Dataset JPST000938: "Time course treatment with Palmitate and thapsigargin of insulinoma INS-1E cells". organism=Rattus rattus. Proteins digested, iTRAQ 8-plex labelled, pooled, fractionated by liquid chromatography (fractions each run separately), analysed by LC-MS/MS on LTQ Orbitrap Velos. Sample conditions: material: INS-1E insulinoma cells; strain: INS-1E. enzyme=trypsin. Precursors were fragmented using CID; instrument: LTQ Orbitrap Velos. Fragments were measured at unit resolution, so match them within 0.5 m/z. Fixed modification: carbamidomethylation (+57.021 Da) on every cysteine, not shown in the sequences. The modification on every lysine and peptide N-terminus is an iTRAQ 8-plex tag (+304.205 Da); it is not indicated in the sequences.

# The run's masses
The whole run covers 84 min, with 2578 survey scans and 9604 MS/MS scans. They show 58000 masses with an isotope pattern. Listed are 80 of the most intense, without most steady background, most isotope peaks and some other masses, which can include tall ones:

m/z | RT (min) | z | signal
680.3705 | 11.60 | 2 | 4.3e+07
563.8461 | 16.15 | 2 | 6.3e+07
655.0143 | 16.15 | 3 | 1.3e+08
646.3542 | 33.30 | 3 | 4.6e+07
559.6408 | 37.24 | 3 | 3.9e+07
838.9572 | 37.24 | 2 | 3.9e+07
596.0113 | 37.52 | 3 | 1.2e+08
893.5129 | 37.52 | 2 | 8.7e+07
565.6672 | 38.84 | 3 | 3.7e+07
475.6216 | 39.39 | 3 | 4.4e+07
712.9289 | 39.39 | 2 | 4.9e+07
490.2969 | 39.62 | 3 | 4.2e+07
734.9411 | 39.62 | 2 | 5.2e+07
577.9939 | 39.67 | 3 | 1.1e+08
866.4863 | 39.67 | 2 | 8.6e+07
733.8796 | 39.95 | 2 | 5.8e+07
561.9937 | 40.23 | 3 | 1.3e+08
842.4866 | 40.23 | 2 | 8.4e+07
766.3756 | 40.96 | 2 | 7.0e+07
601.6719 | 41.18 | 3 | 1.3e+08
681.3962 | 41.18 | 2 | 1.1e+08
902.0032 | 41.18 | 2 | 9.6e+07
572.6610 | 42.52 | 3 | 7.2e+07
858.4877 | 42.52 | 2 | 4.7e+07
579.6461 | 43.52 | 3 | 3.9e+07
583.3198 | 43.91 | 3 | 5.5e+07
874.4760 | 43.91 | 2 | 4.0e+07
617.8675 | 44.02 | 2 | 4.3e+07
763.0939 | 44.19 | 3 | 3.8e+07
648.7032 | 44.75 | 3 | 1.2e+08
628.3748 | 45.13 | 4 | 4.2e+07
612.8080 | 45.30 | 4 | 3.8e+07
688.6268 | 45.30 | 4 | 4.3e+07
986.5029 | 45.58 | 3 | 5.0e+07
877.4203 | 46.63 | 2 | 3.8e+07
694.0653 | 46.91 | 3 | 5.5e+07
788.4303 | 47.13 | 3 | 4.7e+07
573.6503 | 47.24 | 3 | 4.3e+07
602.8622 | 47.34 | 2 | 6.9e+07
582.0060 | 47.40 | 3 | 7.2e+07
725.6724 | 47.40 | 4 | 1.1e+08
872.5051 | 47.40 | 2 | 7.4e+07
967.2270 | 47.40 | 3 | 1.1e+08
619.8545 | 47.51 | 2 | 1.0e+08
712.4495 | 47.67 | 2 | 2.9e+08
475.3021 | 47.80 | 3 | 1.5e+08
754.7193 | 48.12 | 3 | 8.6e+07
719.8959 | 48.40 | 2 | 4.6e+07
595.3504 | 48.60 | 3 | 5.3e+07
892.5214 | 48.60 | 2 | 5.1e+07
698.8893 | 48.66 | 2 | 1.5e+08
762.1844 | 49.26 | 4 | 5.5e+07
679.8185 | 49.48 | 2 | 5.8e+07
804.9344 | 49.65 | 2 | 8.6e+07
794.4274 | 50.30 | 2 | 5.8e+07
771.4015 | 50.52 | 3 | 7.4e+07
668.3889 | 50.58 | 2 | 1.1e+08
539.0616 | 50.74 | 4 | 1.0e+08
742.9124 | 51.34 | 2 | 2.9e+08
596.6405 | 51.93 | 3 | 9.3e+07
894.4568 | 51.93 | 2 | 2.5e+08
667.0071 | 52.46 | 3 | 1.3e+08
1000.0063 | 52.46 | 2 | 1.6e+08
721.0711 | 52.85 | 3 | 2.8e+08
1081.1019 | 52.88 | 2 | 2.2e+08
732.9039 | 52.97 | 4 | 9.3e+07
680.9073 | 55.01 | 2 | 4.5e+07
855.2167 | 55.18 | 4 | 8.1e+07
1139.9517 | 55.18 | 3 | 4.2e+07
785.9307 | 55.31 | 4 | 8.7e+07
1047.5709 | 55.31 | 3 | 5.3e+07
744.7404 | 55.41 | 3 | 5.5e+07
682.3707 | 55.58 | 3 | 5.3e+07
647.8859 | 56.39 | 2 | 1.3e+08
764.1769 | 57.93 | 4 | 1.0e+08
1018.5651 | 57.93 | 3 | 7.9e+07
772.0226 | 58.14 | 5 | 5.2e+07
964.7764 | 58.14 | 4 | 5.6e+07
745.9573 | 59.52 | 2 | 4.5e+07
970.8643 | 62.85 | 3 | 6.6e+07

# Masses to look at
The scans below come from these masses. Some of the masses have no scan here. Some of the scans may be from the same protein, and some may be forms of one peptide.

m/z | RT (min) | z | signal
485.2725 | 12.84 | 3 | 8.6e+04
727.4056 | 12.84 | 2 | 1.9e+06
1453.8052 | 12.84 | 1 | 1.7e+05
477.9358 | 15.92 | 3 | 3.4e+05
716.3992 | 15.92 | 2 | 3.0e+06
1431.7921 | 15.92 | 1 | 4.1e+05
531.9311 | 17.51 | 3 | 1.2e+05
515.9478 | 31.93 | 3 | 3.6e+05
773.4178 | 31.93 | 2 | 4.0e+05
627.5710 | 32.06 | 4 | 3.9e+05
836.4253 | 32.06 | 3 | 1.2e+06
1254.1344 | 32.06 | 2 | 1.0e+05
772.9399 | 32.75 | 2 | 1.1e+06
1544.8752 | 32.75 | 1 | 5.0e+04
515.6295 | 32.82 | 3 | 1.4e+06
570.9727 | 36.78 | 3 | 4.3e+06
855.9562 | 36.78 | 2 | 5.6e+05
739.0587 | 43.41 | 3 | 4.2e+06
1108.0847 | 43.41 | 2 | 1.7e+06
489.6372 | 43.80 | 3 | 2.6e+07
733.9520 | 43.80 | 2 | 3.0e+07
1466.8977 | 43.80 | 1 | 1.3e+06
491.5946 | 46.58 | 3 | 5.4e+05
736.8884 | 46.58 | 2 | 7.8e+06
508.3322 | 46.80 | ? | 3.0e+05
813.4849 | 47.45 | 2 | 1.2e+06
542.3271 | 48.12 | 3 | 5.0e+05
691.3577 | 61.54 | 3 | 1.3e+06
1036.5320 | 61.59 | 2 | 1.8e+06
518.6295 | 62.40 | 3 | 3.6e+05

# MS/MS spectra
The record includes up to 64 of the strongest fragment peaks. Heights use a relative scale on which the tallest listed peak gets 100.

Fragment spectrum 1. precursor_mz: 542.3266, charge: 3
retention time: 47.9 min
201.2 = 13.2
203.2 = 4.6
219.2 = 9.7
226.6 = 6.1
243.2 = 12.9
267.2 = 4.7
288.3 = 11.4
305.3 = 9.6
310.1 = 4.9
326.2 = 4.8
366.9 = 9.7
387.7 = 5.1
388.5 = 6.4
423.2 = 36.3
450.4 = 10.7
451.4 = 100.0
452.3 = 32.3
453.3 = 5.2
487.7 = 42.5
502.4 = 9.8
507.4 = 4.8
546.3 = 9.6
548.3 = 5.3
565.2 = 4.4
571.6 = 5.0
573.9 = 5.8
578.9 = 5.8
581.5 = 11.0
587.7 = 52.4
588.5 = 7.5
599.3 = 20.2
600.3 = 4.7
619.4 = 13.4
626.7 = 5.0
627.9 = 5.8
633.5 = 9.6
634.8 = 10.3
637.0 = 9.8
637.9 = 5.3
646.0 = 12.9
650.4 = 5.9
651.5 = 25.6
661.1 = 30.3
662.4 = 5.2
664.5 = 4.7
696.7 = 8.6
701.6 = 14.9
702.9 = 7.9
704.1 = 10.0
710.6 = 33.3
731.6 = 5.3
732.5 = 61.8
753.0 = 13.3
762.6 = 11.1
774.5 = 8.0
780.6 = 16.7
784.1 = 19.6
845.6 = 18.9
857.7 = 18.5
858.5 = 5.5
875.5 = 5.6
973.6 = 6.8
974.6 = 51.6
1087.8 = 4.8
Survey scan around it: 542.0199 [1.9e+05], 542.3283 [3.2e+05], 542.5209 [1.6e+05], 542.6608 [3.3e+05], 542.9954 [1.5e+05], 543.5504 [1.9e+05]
Annotation:
- y1, 451.4
- y3, 651.5
- y4, 780.6
- b2, 548.3
- b3, 619.4
- b4, 732.5
- b4++, 366.9
- b5, 845.6
- b5++, 423.2
- b6, 974.6
- b6++, 487.7
- b7, 1087.8
- b8++, 587.7
- y3-H2O, 633.5
- y4-H2O, 762.6
- b8-H2O++, 578.9
- y1 M+1, 452.3
Assignment: ENALLELSK
Confidence in the match: 99%
Other candidates: -

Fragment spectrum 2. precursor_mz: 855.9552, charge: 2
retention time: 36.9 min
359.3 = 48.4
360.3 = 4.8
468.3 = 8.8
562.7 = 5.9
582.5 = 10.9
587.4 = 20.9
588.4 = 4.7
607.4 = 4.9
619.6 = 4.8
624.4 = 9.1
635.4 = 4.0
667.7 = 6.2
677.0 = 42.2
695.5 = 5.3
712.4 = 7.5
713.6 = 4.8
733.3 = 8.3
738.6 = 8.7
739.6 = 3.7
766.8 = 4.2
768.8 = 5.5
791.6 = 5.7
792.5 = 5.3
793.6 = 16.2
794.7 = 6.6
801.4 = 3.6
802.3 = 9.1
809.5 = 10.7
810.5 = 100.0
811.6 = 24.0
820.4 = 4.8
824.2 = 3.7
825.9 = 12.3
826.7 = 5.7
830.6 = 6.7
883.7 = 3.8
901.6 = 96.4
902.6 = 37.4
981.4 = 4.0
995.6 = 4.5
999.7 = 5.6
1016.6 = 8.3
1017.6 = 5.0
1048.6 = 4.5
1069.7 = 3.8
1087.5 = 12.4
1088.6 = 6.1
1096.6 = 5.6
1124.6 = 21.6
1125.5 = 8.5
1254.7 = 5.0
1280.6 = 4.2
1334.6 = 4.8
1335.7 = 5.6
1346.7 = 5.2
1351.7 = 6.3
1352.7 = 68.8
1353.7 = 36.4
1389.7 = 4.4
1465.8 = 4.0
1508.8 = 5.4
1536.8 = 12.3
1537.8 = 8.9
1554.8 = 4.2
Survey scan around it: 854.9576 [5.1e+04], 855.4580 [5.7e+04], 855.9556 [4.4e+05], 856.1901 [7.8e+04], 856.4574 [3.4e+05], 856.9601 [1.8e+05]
Annotation:
- y3, 359.3
- y5, 587.4
- y8, 830.6
- y9, 901.6
- y10, 1016.6
- y11, 1087.5
- b1, 468.3
- b2, 624.4
- b3, 695.5
- b4, 810.5
- b7, 995.6
- b8, 1124.6
- b10, 1352.7
- b10++, 677.0
- b11, 1465.8
- b12, 1536.8
- y11-H2O, 1069.7
- b2-NH3, 607.4
- b4-NH3, 793.6
- b10-H2O, 1334.6
- b10-NH3, 1335.7
- a8, 1096.6
- a12, 1508.8
- y3 M+1, 360.3
- y5 M+1, 588.4
- b4-NH3 M+1, 794.7
- b4 M+1, 811.6
- y9 M+1, 902.6
- y10 M+1, 1017.6
- y11 M+1, 1088.6
- b8 M+1, 1125.5
- b10 M+1, 1353.7
- b12 M+1, 1537.8
Assignment: YRADAGGELDLAR
Confidence in the match: 99%
Other candidates: -

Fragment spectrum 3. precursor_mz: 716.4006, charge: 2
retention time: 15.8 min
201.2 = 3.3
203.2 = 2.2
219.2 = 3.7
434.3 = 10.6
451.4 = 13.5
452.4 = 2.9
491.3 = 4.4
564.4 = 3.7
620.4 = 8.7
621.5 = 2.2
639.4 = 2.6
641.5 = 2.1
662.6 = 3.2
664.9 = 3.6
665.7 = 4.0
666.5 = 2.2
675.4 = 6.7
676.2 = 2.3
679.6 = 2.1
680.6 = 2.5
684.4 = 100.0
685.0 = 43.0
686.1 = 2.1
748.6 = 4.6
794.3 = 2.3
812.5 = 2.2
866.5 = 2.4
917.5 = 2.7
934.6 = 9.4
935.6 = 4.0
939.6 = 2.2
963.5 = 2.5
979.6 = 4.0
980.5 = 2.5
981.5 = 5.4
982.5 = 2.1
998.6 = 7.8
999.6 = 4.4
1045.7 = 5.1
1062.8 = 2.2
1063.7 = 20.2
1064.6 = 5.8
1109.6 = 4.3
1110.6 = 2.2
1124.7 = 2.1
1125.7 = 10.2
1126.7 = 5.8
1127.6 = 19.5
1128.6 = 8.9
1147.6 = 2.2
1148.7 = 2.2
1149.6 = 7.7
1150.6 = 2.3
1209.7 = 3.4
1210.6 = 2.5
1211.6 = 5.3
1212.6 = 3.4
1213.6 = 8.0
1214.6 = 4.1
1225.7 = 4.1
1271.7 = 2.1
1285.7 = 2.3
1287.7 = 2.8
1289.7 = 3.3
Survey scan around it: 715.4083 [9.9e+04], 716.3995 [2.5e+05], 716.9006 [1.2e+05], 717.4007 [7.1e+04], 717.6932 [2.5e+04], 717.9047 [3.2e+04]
Annotation:
- y1, 451.4
- y2, 564.4
- y4, 812.5
- y6, 998.6
- b1, 434.3
- b2, 491.3
- b3, 620.4
- b6-H2O, 963.5
- y1 M+1, 452.4
- b3 M+1, 621.5
- y6 M+1, 999.6
Assignment: EGEM(ox)TLK
Confidence in the match: 90%
Other candidates: -

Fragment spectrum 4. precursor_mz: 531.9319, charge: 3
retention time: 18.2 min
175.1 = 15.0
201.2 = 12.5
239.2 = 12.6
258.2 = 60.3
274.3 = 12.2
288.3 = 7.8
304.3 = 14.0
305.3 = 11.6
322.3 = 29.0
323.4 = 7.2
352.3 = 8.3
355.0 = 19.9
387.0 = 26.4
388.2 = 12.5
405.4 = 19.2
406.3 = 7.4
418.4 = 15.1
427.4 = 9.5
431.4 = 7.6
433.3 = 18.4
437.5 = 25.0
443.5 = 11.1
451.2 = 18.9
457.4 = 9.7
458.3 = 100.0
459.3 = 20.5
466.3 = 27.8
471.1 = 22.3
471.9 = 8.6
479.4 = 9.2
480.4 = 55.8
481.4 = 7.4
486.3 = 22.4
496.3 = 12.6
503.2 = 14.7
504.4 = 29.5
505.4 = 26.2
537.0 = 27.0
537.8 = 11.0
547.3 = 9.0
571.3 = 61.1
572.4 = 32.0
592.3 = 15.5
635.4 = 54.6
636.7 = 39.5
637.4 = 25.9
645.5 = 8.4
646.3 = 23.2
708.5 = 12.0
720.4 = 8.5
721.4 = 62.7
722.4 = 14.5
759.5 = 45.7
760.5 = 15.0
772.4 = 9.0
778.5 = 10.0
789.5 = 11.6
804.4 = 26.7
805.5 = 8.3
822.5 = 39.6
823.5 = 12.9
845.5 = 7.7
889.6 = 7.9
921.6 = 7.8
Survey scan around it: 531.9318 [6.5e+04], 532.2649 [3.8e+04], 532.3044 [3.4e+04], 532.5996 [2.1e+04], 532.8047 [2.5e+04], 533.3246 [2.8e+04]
Annotation:
- y1, 175.1
- y2, 322.3
- y3, 451.2
- y5, 635.4
- y6, 772.4
- y6++, 387.0
- y6+++, 258.2
- y7++, 437.5
- b3, 592.3
- b4, 721.4
- b5, 822.5
- b6++, 480.4
- b7++, 537.0
- b9++, 636.7
- y2-H2O, 304.3
- y3-H2O, 433.3
- b2-H2O, 503.2
- b4 M+1, 722.4
- b5 M+1, 823.5
Assignment: TDAETHLAEM(ox)R
Confidence in the match: 99%
Other candidates: -

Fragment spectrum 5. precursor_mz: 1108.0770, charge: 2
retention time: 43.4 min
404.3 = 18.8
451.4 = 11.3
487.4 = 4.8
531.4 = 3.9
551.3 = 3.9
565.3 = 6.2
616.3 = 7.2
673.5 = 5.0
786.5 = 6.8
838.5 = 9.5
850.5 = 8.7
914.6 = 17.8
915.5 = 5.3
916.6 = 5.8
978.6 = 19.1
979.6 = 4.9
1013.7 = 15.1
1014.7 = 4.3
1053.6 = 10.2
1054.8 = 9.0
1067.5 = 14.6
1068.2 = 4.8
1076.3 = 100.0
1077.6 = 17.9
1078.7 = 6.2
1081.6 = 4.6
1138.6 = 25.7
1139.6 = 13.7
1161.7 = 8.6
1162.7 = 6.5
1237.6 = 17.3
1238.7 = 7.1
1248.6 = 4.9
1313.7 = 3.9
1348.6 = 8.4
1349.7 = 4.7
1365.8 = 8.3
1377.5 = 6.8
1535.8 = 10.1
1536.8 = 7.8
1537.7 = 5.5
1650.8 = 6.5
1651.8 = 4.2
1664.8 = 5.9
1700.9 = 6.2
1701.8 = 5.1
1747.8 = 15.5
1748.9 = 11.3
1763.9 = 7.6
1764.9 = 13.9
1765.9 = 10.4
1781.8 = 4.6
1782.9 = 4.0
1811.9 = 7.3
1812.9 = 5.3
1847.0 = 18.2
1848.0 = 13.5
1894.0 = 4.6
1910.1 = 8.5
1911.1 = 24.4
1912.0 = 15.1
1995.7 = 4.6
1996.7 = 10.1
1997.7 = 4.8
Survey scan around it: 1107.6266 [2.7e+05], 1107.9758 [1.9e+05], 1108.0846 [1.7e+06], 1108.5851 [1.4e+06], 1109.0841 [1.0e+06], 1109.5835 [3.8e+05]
Annotation:
- y1, 451.4
- y2, 565.3
- y4, 838.5
- y6, 1081.6
- y7, 1138.6
- y8, 1237.6
- y9, 1365.8
- y11, 1535.8
- y12, 1664.8
- y13, 1811.9
- b1, 404.3
- b2, 551.3
- b5, 850.5
- b6, 978.6
- b7, 1077.6
- b9, 1248.6
- b11, 1537.7
- b12, 1650.8
- b13, 1764.9
- y9-NH3, 1348.6
- b13-NH3, 1747.8
- b6 M+1, 979.6
- b7 M+1, 1078.7
- y7 M+1, 1139.6
- y8 M+1, 1238.7
- y11 M+1, 1536.8
- b12 M+1, 1651.8
- b13-NH3 M+1, 1748.9
- b13 M+1, 1765.9
- y13 M+1, 1812.9
Assignment: VM(ox)EGLQVGNECLNK
Confidence in the match: 90%
Other candidates: -

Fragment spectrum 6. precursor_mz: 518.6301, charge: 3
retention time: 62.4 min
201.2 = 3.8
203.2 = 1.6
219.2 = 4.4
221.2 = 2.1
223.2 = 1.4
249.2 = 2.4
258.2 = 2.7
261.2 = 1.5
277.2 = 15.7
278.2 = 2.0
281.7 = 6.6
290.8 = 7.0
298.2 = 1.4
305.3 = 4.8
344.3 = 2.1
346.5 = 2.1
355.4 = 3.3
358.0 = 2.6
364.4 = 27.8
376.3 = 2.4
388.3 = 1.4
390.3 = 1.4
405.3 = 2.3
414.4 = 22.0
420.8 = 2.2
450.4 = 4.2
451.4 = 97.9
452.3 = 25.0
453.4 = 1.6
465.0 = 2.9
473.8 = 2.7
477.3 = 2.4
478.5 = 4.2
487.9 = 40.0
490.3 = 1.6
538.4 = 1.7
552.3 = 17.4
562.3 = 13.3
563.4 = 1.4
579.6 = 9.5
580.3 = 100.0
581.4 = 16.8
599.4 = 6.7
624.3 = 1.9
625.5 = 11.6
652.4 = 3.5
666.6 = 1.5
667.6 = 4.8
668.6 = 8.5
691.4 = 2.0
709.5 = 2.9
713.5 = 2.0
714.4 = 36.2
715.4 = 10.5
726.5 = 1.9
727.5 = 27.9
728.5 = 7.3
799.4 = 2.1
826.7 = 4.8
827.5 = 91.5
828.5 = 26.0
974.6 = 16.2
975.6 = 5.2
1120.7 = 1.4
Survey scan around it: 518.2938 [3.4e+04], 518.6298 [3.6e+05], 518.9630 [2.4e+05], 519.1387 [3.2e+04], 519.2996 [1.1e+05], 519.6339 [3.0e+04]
Annotation:
- y1, 451.4
- y2, 580.3
- y2++, 290.8
- y3, 727.5
- y3++, 364.4
- y4++, 420.8
- y5++, 478.5
- b2, 599.4
- b3, 714.4
- b4, 827.5
- b4++, 414.4
- b5, 974.6
- b5++, 487.9
- y2-H2O, 562.3
- y3-H2O, 709.5
- b4-H2O++, 405.3
- b6++ or y6++, 552.3
- y2-H2O M+1, 563.4
- b3 M+1, 715.4
- y3 M+1, 728.5
- b4 M+1, 828.5
- b5 M+1, 975.6
Assignment: FFDLFEK
Confidence in the match: 99%
Other candidates: -

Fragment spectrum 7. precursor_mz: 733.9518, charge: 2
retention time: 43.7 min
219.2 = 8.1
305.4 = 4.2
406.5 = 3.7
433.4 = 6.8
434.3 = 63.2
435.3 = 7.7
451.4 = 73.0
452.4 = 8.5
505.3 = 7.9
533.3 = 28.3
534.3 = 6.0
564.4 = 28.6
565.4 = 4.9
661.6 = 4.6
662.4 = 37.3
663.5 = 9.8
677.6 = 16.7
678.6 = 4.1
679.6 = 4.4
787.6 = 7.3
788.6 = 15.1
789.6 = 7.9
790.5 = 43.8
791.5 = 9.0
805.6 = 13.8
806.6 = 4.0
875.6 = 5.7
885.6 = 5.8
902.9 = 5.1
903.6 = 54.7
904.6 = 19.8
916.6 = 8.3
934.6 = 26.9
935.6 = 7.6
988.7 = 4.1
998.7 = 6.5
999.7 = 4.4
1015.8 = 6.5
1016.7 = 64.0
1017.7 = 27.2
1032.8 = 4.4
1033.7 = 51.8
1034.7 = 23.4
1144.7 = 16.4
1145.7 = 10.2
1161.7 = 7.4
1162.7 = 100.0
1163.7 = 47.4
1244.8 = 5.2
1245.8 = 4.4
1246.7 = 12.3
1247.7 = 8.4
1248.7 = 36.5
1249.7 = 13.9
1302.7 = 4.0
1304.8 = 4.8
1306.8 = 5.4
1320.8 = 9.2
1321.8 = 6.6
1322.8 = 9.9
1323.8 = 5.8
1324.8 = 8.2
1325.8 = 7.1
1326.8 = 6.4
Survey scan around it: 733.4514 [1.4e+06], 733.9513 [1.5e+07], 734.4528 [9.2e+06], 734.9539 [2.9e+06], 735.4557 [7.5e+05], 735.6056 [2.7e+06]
Annotation:
- y1, 451.4
- y2, 564.4
- y3, 677.6
- y4, 805.6
- y5, 934.6
- y6, 1033.7
- b1, 434.3
- b2, 533.3
- b3, 662.4
- b4, 790.5
- b5, 903.6
- b6, 1016.7
- y1-H2O, 433.4
- y4-NH3, 788.6
- y5-H2O, 916.6
- y6-H2O, 1015.8
- b5-H2O, 885.6
- b6-H2O, 998.7
- a2, 505.3
- a5, 875.6
- a6, 988.7
- b1 M+1, 435.3
- y1 M+1, 452.4
- b2 M+1, 534.3
- y2 M+1, 565.4
- b3 M+1, 663.5
- y3 M+1, 678.6
- y4-NH3 M+1, 789.6
- b4 M+1, 791.5
- y4 M+1, 806.6
- b5 M+1, 904.6
- y5 M+1, 935.6
- b6 M+1, 1017.7
- y6 M+1, 1034.7
Assignment: EVEQLIK
Confidence in the match: 95%
Other candidates: -

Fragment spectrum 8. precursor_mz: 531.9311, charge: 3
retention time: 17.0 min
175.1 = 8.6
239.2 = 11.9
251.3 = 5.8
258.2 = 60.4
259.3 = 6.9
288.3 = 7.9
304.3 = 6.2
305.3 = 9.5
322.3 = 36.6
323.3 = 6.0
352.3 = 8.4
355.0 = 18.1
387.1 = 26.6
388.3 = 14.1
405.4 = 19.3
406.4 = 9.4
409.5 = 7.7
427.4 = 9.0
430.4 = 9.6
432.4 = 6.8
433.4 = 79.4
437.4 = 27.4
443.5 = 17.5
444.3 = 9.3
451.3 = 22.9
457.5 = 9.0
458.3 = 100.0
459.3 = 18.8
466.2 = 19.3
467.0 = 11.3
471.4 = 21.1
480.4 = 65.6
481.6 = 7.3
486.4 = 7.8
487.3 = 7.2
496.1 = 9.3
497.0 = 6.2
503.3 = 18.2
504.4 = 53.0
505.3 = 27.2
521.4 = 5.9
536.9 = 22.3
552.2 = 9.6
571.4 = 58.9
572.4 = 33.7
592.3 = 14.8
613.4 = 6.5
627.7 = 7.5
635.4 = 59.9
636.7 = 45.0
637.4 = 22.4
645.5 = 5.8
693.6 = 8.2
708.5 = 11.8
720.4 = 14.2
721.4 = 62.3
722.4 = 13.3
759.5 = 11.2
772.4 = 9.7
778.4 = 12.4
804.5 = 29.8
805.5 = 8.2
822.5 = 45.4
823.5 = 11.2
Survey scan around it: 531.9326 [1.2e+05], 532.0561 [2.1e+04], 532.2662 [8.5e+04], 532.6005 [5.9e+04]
Same precursor as scan 4. Recurring here: scan 4's y1, y2, y3, y5, y6, y6++, y6+++ and y7++.
Annotation:
- y1, 175.1
- y2, 322.3
- y3, 451.3
- y5, 635.4
- y6, 772.4
- y6++, 387.1
- y6+++, 258.2
- y7++, 437.4
- b2, 521.4
- b3, 592.3
- b4, 721.4
- b5, 822.5
- b6++, 480.4
- b7++, 536.9
- b9++, 636.7
- y2-H2O, 304.3
- b2-H2O, 503.3
- b5-H2O, 804.5
- b6-H2O++, 471.4
- b4 M+1, 722.4
- b5-H2O M+1, 805.5
- b5 M+1, 823.5
Assignment: TDAETHLAEM(ox)R
Confidence in the match: 99%
Other candidates: -

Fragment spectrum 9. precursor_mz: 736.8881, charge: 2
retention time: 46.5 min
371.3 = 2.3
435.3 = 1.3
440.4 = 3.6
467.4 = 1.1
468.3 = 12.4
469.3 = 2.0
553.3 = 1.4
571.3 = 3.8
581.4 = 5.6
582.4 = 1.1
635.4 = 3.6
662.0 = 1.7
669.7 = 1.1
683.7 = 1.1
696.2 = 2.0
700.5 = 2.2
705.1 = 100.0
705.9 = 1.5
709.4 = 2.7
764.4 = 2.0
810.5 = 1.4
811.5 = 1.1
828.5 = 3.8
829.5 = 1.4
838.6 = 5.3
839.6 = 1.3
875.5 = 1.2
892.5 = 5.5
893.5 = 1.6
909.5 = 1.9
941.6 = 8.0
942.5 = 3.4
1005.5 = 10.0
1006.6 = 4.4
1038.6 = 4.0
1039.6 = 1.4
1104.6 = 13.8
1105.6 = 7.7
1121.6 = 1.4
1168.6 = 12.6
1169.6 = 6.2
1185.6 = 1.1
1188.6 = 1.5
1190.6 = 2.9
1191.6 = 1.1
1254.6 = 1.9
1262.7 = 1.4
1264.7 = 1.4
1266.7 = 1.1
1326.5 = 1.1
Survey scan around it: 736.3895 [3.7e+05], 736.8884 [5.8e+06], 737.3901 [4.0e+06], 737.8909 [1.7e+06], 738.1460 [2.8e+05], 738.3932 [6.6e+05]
Annotation:
- y3, 435.3
- y5, 635.4
- y8, 1005.5
- b1, 468.3
- b2, 581.4
- b3, 709.4
- b4, 838.6
- b6, 1038.6
- b7, 1185.6
- b7-NH3, 1168.6
- a1, 440.4
- b1 M+1, 469.3
- b2 M+1, 582.4
- b4 M+1, 839.6
- y8 M+1, 1006.6
- b6 M+1, 1039.6
- b7-NH3 M+1, 1169.6
Assignment: YIQEAEM(ox)LR
Confidence in the match: 99%
Other candidates: -

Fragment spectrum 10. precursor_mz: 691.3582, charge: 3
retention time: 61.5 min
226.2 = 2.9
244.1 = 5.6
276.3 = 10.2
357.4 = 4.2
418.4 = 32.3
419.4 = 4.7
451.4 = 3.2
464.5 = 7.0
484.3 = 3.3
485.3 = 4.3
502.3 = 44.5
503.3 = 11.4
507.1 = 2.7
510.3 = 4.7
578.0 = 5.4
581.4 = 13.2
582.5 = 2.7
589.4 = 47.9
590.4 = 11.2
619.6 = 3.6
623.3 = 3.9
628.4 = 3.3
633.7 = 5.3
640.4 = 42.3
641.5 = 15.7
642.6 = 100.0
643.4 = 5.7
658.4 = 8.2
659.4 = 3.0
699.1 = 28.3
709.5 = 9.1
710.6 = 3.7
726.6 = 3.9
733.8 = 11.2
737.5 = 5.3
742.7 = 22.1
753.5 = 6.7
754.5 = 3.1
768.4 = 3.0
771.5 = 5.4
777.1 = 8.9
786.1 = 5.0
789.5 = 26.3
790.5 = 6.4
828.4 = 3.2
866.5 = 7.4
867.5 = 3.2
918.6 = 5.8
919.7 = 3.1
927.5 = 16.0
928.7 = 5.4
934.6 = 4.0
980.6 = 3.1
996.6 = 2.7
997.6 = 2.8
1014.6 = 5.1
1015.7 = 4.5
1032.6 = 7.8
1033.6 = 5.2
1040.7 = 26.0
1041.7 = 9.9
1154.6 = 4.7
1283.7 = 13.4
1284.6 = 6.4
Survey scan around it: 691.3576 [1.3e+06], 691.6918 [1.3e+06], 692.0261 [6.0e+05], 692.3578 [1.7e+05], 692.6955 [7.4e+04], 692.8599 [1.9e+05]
Annotation:
- y2, 276.3
- y4, 502.3
- y5, 589.4
- y7, 789.5
- y8, 918.6
- y9, 1032.6
- b1, 418.4
- b2, 581.4
- b3, 709.5
- b4, 927.5
- b5, 1040.7
- b6, 1154.6
- b7, 1283.7
- b7++, 642.6
- b8++, 699.1
- b9++, 742.7
- b10++, 786.1
- y4-H2O, 484.3
- y4-NH3, 485.3
- y6-H2O, 658.4
- y7-H2O, 771.5
- y9-H2O, 1014.6
- b10-H2O++, 777.1
- b1 M+1, 419.4
- y4 M+1, 503.3
- b2 M+1, 582.5
- y5 M+1, 590.4
- b3 M+1, 710.6
- y7 M+1, 790.5
- y8 M+1, 919.7
- b4 M+1, 928.7
- y9 M+1, 1033.6
- b5 M+1, 1041.7
- b7 M+1, 1284.6
Assignment: IYQW(diox)INELSSPETR
Confidence in the match: 90%
Other candidates: -

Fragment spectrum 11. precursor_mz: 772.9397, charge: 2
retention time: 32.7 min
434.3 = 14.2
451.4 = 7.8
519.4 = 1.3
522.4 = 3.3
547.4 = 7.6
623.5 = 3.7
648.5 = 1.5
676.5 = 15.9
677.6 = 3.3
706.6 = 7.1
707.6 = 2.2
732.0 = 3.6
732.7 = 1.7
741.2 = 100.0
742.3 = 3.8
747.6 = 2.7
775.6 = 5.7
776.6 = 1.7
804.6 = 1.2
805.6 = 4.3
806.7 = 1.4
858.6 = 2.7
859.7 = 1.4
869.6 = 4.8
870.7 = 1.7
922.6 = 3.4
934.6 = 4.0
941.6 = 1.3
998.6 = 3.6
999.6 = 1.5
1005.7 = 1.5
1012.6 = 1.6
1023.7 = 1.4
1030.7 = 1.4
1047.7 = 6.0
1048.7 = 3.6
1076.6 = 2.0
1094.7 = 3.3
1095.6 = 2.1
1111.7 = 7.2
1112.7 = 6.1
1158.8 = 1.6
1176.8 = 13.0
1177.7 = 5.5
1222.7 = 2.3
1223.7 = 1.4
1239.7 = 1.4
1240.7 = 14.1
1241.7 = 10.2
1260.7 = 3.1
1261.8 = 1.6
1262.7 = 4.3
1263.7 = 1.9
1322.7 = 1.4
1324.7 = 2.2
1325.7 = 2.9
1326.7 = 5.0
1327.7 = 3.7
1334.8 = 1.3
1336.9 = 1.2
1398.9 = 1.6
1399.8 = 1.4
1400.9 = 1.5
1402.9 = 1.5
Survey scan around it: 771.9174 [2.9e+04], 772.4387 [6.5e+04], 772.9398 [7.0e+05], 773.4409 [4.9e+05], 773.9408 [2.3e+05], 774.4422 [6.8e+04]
Annotation:
- y1, 451.4
- y2, 522.4
- y3, 623.5
- y5, 869.6
- y6, 998.6
- y7, 1111.7
- b1, 434.3
- b2, 547.4
- b3, 676.5
- b4, 775.6
- b5, 922.6
- a4, 747.6
- b3 M+1, 677.6
- b4 M+1, 776.6
- y5 M+1, 870.7
- y6 M+1, 999.6
- y7 M+1, 1112.7
Assignment: ELEVM(ox)TAK
Confidence in the match: 99%
Other candidates: -

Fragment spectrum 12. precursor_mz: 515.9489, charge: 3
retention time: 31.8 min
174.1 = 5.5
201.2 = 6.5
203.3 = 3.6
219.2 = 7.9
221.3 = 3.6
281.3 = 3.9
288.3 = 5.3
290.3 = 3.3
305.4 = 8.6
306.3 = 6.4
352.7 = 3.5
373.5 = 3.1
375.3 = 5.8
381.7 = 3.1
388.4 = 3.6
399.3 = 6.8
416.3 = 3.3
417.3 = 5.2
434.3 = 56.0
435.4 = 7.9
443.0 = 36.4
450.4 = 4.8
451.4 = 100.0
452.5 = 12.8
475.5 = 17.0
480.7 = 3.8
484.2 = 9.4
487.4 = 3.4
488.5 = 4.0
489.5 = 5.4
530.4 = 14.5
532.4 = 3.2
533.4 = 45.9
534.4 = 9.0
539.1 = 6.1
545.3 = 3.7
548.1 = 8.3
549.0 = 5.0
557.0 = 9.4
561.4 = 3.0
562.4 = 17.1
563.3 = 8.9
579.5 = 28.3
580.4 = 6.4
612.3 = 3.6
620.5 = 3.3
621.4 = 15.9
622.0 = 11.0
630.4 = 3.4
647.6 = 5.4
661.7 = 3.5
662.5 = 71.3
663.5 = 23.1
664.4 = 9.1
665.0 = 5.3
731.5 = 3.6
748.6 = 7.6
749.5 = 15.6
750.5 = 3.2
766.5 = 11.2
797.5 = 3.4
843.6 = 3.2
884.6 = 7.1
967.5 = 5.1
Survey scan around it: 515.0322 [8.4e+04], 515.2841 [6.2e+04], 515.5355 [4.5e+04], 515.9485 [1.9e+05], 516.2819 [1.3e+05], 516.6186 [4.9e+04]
Annotation:
- y1, 451.4
- y2, 579.5
- y2++, 290.3
- y3, 797.5
- y3++, 399.3
- y4, 884.6
- y4++, 443.0
- y6++, 557.0
- b1, 434.3
- b2, 533.4
- b3, 662.5
- b4, 749.5
- b4++, 375.3
- b5, 967.5
- b5++, 484.2
- y2-H2O, 561.4
- y2-NH3, 562.4
- b5-H2O++, 475.5
- y6-H2O++ or b6++, 548.1
- b1 M+1, 435.4
- y1 M+1, 452.5
- b2 M+1, 534.4
- y2 M+1, 580.4
- b3 M+1, 663.5
- b4 M+1, 750.5
Assignment: EVESW(diox)QK
Confidence in the match: 90%
Other candidates: -

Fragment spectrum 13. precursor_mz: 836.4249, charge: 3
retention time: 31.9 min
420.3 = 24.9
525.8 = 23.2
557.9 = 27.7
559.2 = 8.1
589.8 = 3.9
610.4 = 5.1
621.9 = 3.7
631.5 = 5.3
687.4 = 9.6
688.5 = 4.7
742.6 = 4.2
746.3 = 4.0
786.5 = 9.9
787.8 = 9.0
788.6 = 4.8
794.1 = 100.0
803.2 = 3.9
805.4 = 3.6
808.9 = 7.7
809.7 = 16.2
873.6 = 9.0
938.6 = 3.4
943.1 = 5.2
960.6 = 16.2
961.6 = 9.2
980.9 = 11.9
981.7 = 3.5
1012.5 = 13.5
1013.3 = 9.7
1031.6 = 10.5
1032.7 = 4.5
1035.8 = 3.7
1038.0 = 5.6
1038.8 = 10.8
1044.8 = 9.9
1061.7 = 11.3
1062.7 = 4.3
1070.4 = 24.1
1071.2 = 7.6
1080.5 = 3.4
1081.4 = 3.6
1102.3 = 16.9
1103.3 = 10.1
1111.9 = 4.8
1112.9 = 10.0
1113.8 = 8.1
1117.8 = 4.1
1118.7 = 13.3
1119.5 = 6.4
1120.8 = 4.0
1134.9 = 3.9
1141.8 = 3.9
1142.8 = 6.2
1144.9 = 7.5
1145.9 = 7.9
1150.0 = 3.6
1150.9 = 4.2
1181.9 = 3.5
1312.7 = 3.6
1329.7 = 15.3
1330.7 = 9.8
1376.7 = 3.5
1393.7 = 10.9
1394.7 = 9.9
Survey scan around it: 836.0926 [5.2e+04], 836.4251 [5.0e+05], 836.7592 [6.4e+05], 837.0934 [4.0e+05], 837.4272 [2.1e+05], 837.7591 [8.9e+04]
Annotation:
- y6, 687.4
- y7, 786.5
- y8, 873.6
- y9, 960.6
- y10, 1031.6
- y11, 1118.7
- y13, 1393.7
- y16++, 1044.8
- b1, 420.3
- b4++, 557.9
- b5++, 621.9
- y13-NH3, 1376.7
- b9-H2O++, 808.9
- y6 M+1, 688.5
- y9 M+1, 961.6
- y10 M+1, 1032.7
- y11 M+1, 1119.5
- y13 M+1, 1394.7
Assignment: DM(ox)KDQM(ox)SASSVQALAER
Confidence in the match: 99%
Other candidates: -

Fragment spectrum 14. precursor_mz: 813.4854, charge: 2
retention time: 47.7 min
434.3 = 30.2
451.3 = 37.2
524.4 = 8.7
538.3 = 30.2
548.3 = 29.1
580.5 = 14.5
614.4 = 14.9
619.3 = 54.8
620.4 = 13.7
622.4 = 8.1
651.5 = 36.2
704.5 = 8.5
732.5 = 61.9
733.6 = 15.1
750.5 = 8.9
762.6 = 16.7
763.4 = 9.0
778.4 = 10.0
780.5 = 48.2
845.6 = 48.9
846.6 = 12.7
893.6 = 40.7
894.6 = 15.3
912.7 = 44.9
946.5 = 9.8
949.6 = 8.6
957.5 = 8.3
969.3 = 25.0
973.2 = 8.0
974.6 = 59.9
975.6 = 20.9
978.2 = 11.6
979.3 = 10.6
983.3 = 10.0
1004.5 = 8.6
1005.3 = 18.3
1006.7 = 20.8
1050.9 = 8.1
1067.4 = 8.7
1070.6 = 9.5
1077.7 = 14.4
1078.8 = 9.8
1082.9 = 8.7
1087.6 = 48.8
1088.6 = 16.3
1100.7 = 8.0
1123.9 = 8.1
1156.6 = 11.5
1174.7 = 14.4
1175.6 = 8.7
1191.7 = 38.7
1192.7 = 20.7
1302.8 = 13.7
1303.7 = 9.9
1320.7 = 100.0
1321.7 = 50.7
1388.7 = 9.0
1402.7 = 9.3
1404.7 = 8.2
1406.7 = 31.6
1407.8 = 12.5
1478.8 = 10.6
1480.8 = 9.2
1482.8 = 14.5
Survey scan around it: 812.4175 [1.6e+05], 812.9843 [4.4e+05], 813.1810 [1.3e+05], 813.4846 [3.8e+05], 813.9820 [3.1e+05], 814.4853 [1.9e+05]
Annotation:
- y1, 451.3
- y2, 538.3
- y3, 651.5
- y4, 780.5
- y5, 893.6
- y6, 1006.7
- y7, 1077.7
- y8, 1191.7
- b1, 434.3
- b2, 548.3
- b3, 619.3
- b4, 732.5
- b5, 845.6
- b6, 974.6
- b7, 1087.6
- b8, 1174.7
- b6-NH3, 957.5
- b7-NH3, 1070.6
- b8-H2O, 1156.6
- a4, 704.5
- a6, 946.5
- b3 M+1, 620.4
- b4 M+1, 733.6
- b5 M+1, 846.6
- y5 M+1, 894.6
- b6 M+1, 975.6
- y7 M+1, 1078.8
- b7 M+1, 1088.6
- b8 M+1, 1175.6
- y8 M+1, 1192.7
Assignment: ENALLELSK selected as M+1
Confidence in the match: 90%
Other candidates: -

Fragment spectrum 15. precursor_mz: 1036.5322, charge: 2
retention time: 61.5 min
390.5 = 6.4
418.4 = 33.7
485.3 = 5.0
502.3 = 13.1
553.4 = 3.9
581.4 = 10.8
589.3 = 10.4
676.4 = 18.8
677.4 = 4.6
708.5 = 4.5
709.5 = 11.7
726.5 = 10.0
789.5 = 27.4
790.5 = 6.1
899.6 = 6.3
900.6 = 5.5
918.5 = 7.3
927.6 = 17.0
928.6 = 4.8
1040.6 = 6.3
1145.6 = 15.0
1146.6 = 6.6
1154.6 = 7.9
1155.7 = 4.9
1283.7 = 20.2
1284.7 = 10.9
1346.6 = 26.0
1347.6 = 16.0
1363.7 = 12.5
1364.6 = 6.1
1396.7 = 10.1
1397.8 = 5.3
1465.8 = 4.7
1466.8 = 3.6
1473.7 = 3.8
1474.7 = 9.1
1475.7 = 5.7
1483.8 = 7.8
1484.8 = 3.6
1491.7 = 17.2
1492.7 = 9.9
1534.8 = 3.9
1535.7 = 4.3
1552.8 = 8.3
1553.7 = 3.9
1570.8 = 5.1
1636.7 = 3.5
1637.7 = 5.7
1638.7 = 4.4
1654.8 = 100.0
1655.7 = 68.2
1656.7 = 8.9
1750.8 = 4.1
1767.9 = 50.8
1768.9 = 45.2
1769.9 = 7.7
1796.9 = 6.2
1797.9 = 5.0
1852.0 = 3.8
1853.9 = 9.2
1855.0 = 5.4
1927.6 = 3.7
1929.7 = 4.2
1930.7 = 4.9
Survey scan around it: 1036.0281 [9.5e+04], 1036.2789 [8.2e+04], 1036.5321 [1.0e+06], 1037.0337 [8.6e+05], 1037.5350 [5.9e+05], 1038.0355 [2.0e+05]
The same neutral mass as scan 10, in a different charge state and at about the same time. The peaks in common include scan 10's b4, b5, b6, b7, y4, y5, y7 and y8.
Annotation:
- y4, 502.3
- y5, 589.3
- y6, 676.4
- y7, 789.5
- y8, 918.5
- y10, 1145.6
- y11, 1363.7
- y12, 1491.7
- y13, 1654.8
- b1, 418.4
- b2, 581.4
- b3, 709.5
- b4, 927.6
- b5, 1040.6
- b6, 1154.6
- b7, 1283.7
- b8, 1396.7
- b9, 1483.8
- b10, 1570.8
- b12, 1796.9
- y4-NH3, 485.3
- y11-NH3, 1346.6
- y12-H2O, 1473.7
- y12-NH3, 1474.7
- y13-H2O, 1636.7
- y13-NH3, 1637.7
- b9-H2O, 1465.8
- b10-H2O, 1552.8
- a1, 390.5
- a2, 553.4
- a4, 899.6
- y6 M+1, 677.4
- y7 M+1, 790.5
- b4 M+1, 928.6
- y10 M+1, 1146.6
- b6 M+1, 1155.7
- b7 M+1, 1284.7
- y11-NH3 M+1, 1347.6
- y11 M+1, 1364.6
- b8 M+1, 1397.8
- y12-NH3 M+1, 1475.7
- b9 M+1, 1484.8
- y12 M+1, 1492.7
- y13-NH3 M+1, 1638.7
- y13 M+1, 1655.7
- b12 M+1, 1797.9
Assignment: IYQW(diox)INELSSPETR
Confidence in the match: 90%
Other candidates: -

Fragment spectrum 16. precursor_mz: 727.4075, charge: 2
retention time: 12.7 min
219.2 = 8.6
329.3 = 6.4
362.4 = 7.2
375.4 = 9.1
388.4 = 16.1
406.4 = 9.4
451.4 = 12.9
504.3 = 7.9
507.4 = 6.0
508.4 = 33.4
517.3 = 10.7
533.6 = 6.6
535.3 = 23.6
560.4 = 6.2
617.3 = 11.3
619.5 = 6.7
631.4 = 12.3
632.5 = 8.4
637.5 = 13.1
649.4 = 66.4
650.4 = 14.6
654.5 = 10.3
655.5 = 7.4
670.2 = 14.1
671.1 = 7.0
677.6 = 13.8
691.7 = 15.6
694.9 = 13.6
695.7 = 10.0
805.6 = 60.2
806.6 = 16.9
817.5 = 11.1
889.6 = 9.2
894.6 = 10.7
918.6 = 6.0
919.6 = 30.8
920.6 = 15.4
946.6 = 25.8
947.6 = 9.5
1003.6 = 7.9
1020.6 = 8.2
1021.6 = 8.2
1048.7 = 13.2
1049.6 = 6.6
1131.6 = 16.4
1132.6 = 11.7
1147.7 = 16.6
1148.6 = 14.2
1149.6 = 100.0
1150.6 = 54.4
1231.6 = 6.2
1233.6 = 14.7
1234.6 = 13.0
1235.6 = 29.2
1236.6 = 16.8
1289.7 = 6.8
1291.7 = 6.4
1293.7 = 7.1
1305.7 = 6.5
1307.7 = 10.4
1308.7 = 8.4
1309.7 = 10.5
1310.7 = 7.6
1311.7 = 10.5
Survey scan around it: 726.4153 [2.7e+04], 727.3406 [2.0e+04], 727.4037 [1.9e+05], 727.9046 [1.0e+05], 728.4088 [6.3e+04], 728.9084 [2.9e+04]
Annotation:
- y1, 451.4
- y2, 508.4
- y3, 637.5
- y5, 805.6
- y6, 919.6
- y7, 1048.7
- b1, 406.4
- b2, 535.3
- b3, 649.4
- b5, 817.5
- b6, 946.6
- b7, 1003.6
- y3-H2O, 619.5
- b2-H2O, 517.3
- b3-H2O, 631.4
- a2, 507.4
- a6, 918.6
- b3 M+1, 650.4
- y5 M+1, 806.6
- y6 M+1, 920.6
- b6 M+1, 947.6
- y7 M+1, 1049.6
Assignment: TENPAEGK
Confidence in the match: 99%
Other candidates: -

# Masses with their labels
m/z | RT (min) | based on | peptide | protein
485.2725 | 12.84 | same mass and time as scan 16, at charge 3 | TENPAEGK | Matr3
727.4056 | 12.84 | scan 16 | TENPAEGK | Matr3
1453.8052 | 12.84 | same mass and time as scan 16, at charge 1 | TENPAEGK | Matr3
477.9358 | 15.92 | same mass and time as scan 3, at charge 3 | EGEM(ox)TLK | Psma4
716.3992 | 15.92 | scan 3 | EGEM(ox)TLK | Psma4
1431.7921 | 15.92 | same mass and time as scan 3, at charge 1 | EGEM(ox)TLK | Psma4
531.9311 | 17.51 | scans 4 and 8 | TDAETHLAEM(ox)R | Numa1
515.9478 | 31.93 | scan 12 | EVESW(diox)QK | Numa1
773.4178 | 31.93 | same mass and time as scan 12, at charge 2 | EVESW(diox)QK | Numa1
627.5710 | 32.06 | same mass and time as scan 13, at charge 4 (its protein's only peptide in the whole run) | DM(ox)KDQM(ox)SASSVQALAER | Stx6 (rests on one peptide)
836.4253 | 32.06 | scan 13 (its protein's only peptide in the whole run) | DM(ox)KDQM(ox)SASSVQALAER | Stx6 (rests on one peptide)
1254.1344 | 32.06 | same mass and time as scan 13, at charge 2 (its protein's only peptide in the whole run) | DM(ox)KDQM(ox)SASSVQALAER | Stx6 (rests on one peptide)
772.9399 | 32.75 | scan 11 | ELEVM(ox)TAK | Numa1
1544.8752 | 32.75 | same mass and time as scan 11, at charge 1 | ELEVM(ox)TAK | Numa1
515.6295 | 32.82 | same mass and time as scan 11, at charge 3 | ELEVM(ox)TAK | Numa1
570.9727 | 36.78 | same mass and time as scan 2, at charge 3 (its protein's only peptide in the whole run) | YRADAGGELDLAR | Acot2 (rests on one peptide)
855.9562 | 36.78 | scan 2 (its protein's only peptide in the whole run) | YRADAGGELDLAR | Acot2 (rests on one peptide)
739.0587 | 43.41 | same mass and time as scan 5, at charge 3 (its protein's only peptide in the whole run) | VM(ox)EGLQVGNECLNK | Chmp6 (rests on one peptide)
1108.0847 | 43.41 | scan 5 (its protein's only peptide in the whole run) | VM(ox)EGLQVGNECLNK | Chmp6 (rests on one peptide)
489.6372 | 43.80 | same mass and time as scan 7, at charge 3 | EVEQLIK | Psma4
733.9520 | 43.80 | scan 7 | EVEQLIK | Psma4
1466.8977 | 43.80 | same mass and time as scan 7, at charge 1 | EVEQLIK | Psma4
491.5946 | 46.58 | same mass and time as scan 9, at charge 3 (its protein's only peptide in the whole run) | YIQEAEM(ox)LR | Cstf1 (rests on one peptide)
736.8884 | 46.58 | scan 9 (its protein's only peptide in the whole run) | YIQEAEM(ox)LR | Cstf1 (rests on one peptide)
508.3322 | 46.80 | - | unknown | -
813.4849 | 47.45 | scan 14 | ENALLELSK selected as M+1 | Cnot9
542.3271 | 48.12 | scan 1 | ENALLELSK | Cnot9
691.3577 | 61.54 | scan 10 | IYQW(diox)INELSSPETR | Cnot9
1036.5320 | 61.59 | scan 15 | IYQW(diox)INELSSPETR | Cnot9
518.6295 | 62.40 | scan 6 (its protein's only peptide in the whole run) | FFDLFEK | Ppip5k2 (rests on one peptide)

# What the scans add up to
- Scans 1, 10, 14 and 15: 2 peptides of CCR4-NOT transcription complex subunit 9 (Cnot9, Q5PQL2, Rattus norvegicus). These scans cover residues 22-44 of its 299 residues.
- Scans 3 and 7: 2 peptides of Proteasome subunit alpha type-4 (Psma4, P21670, Rattus norvegicus). These scans cover residues 181-187 and 232-238 of its 261 residues.
- Scans 4, 8, 11 and 12: 3 peptides of Nuclear mitotic apparatus protein 1 (Numa1, F1LW91, Rattus norvegicus). These scans cover residues 803-809, 1479-1489 and 1498-1505 of its 2106 residues.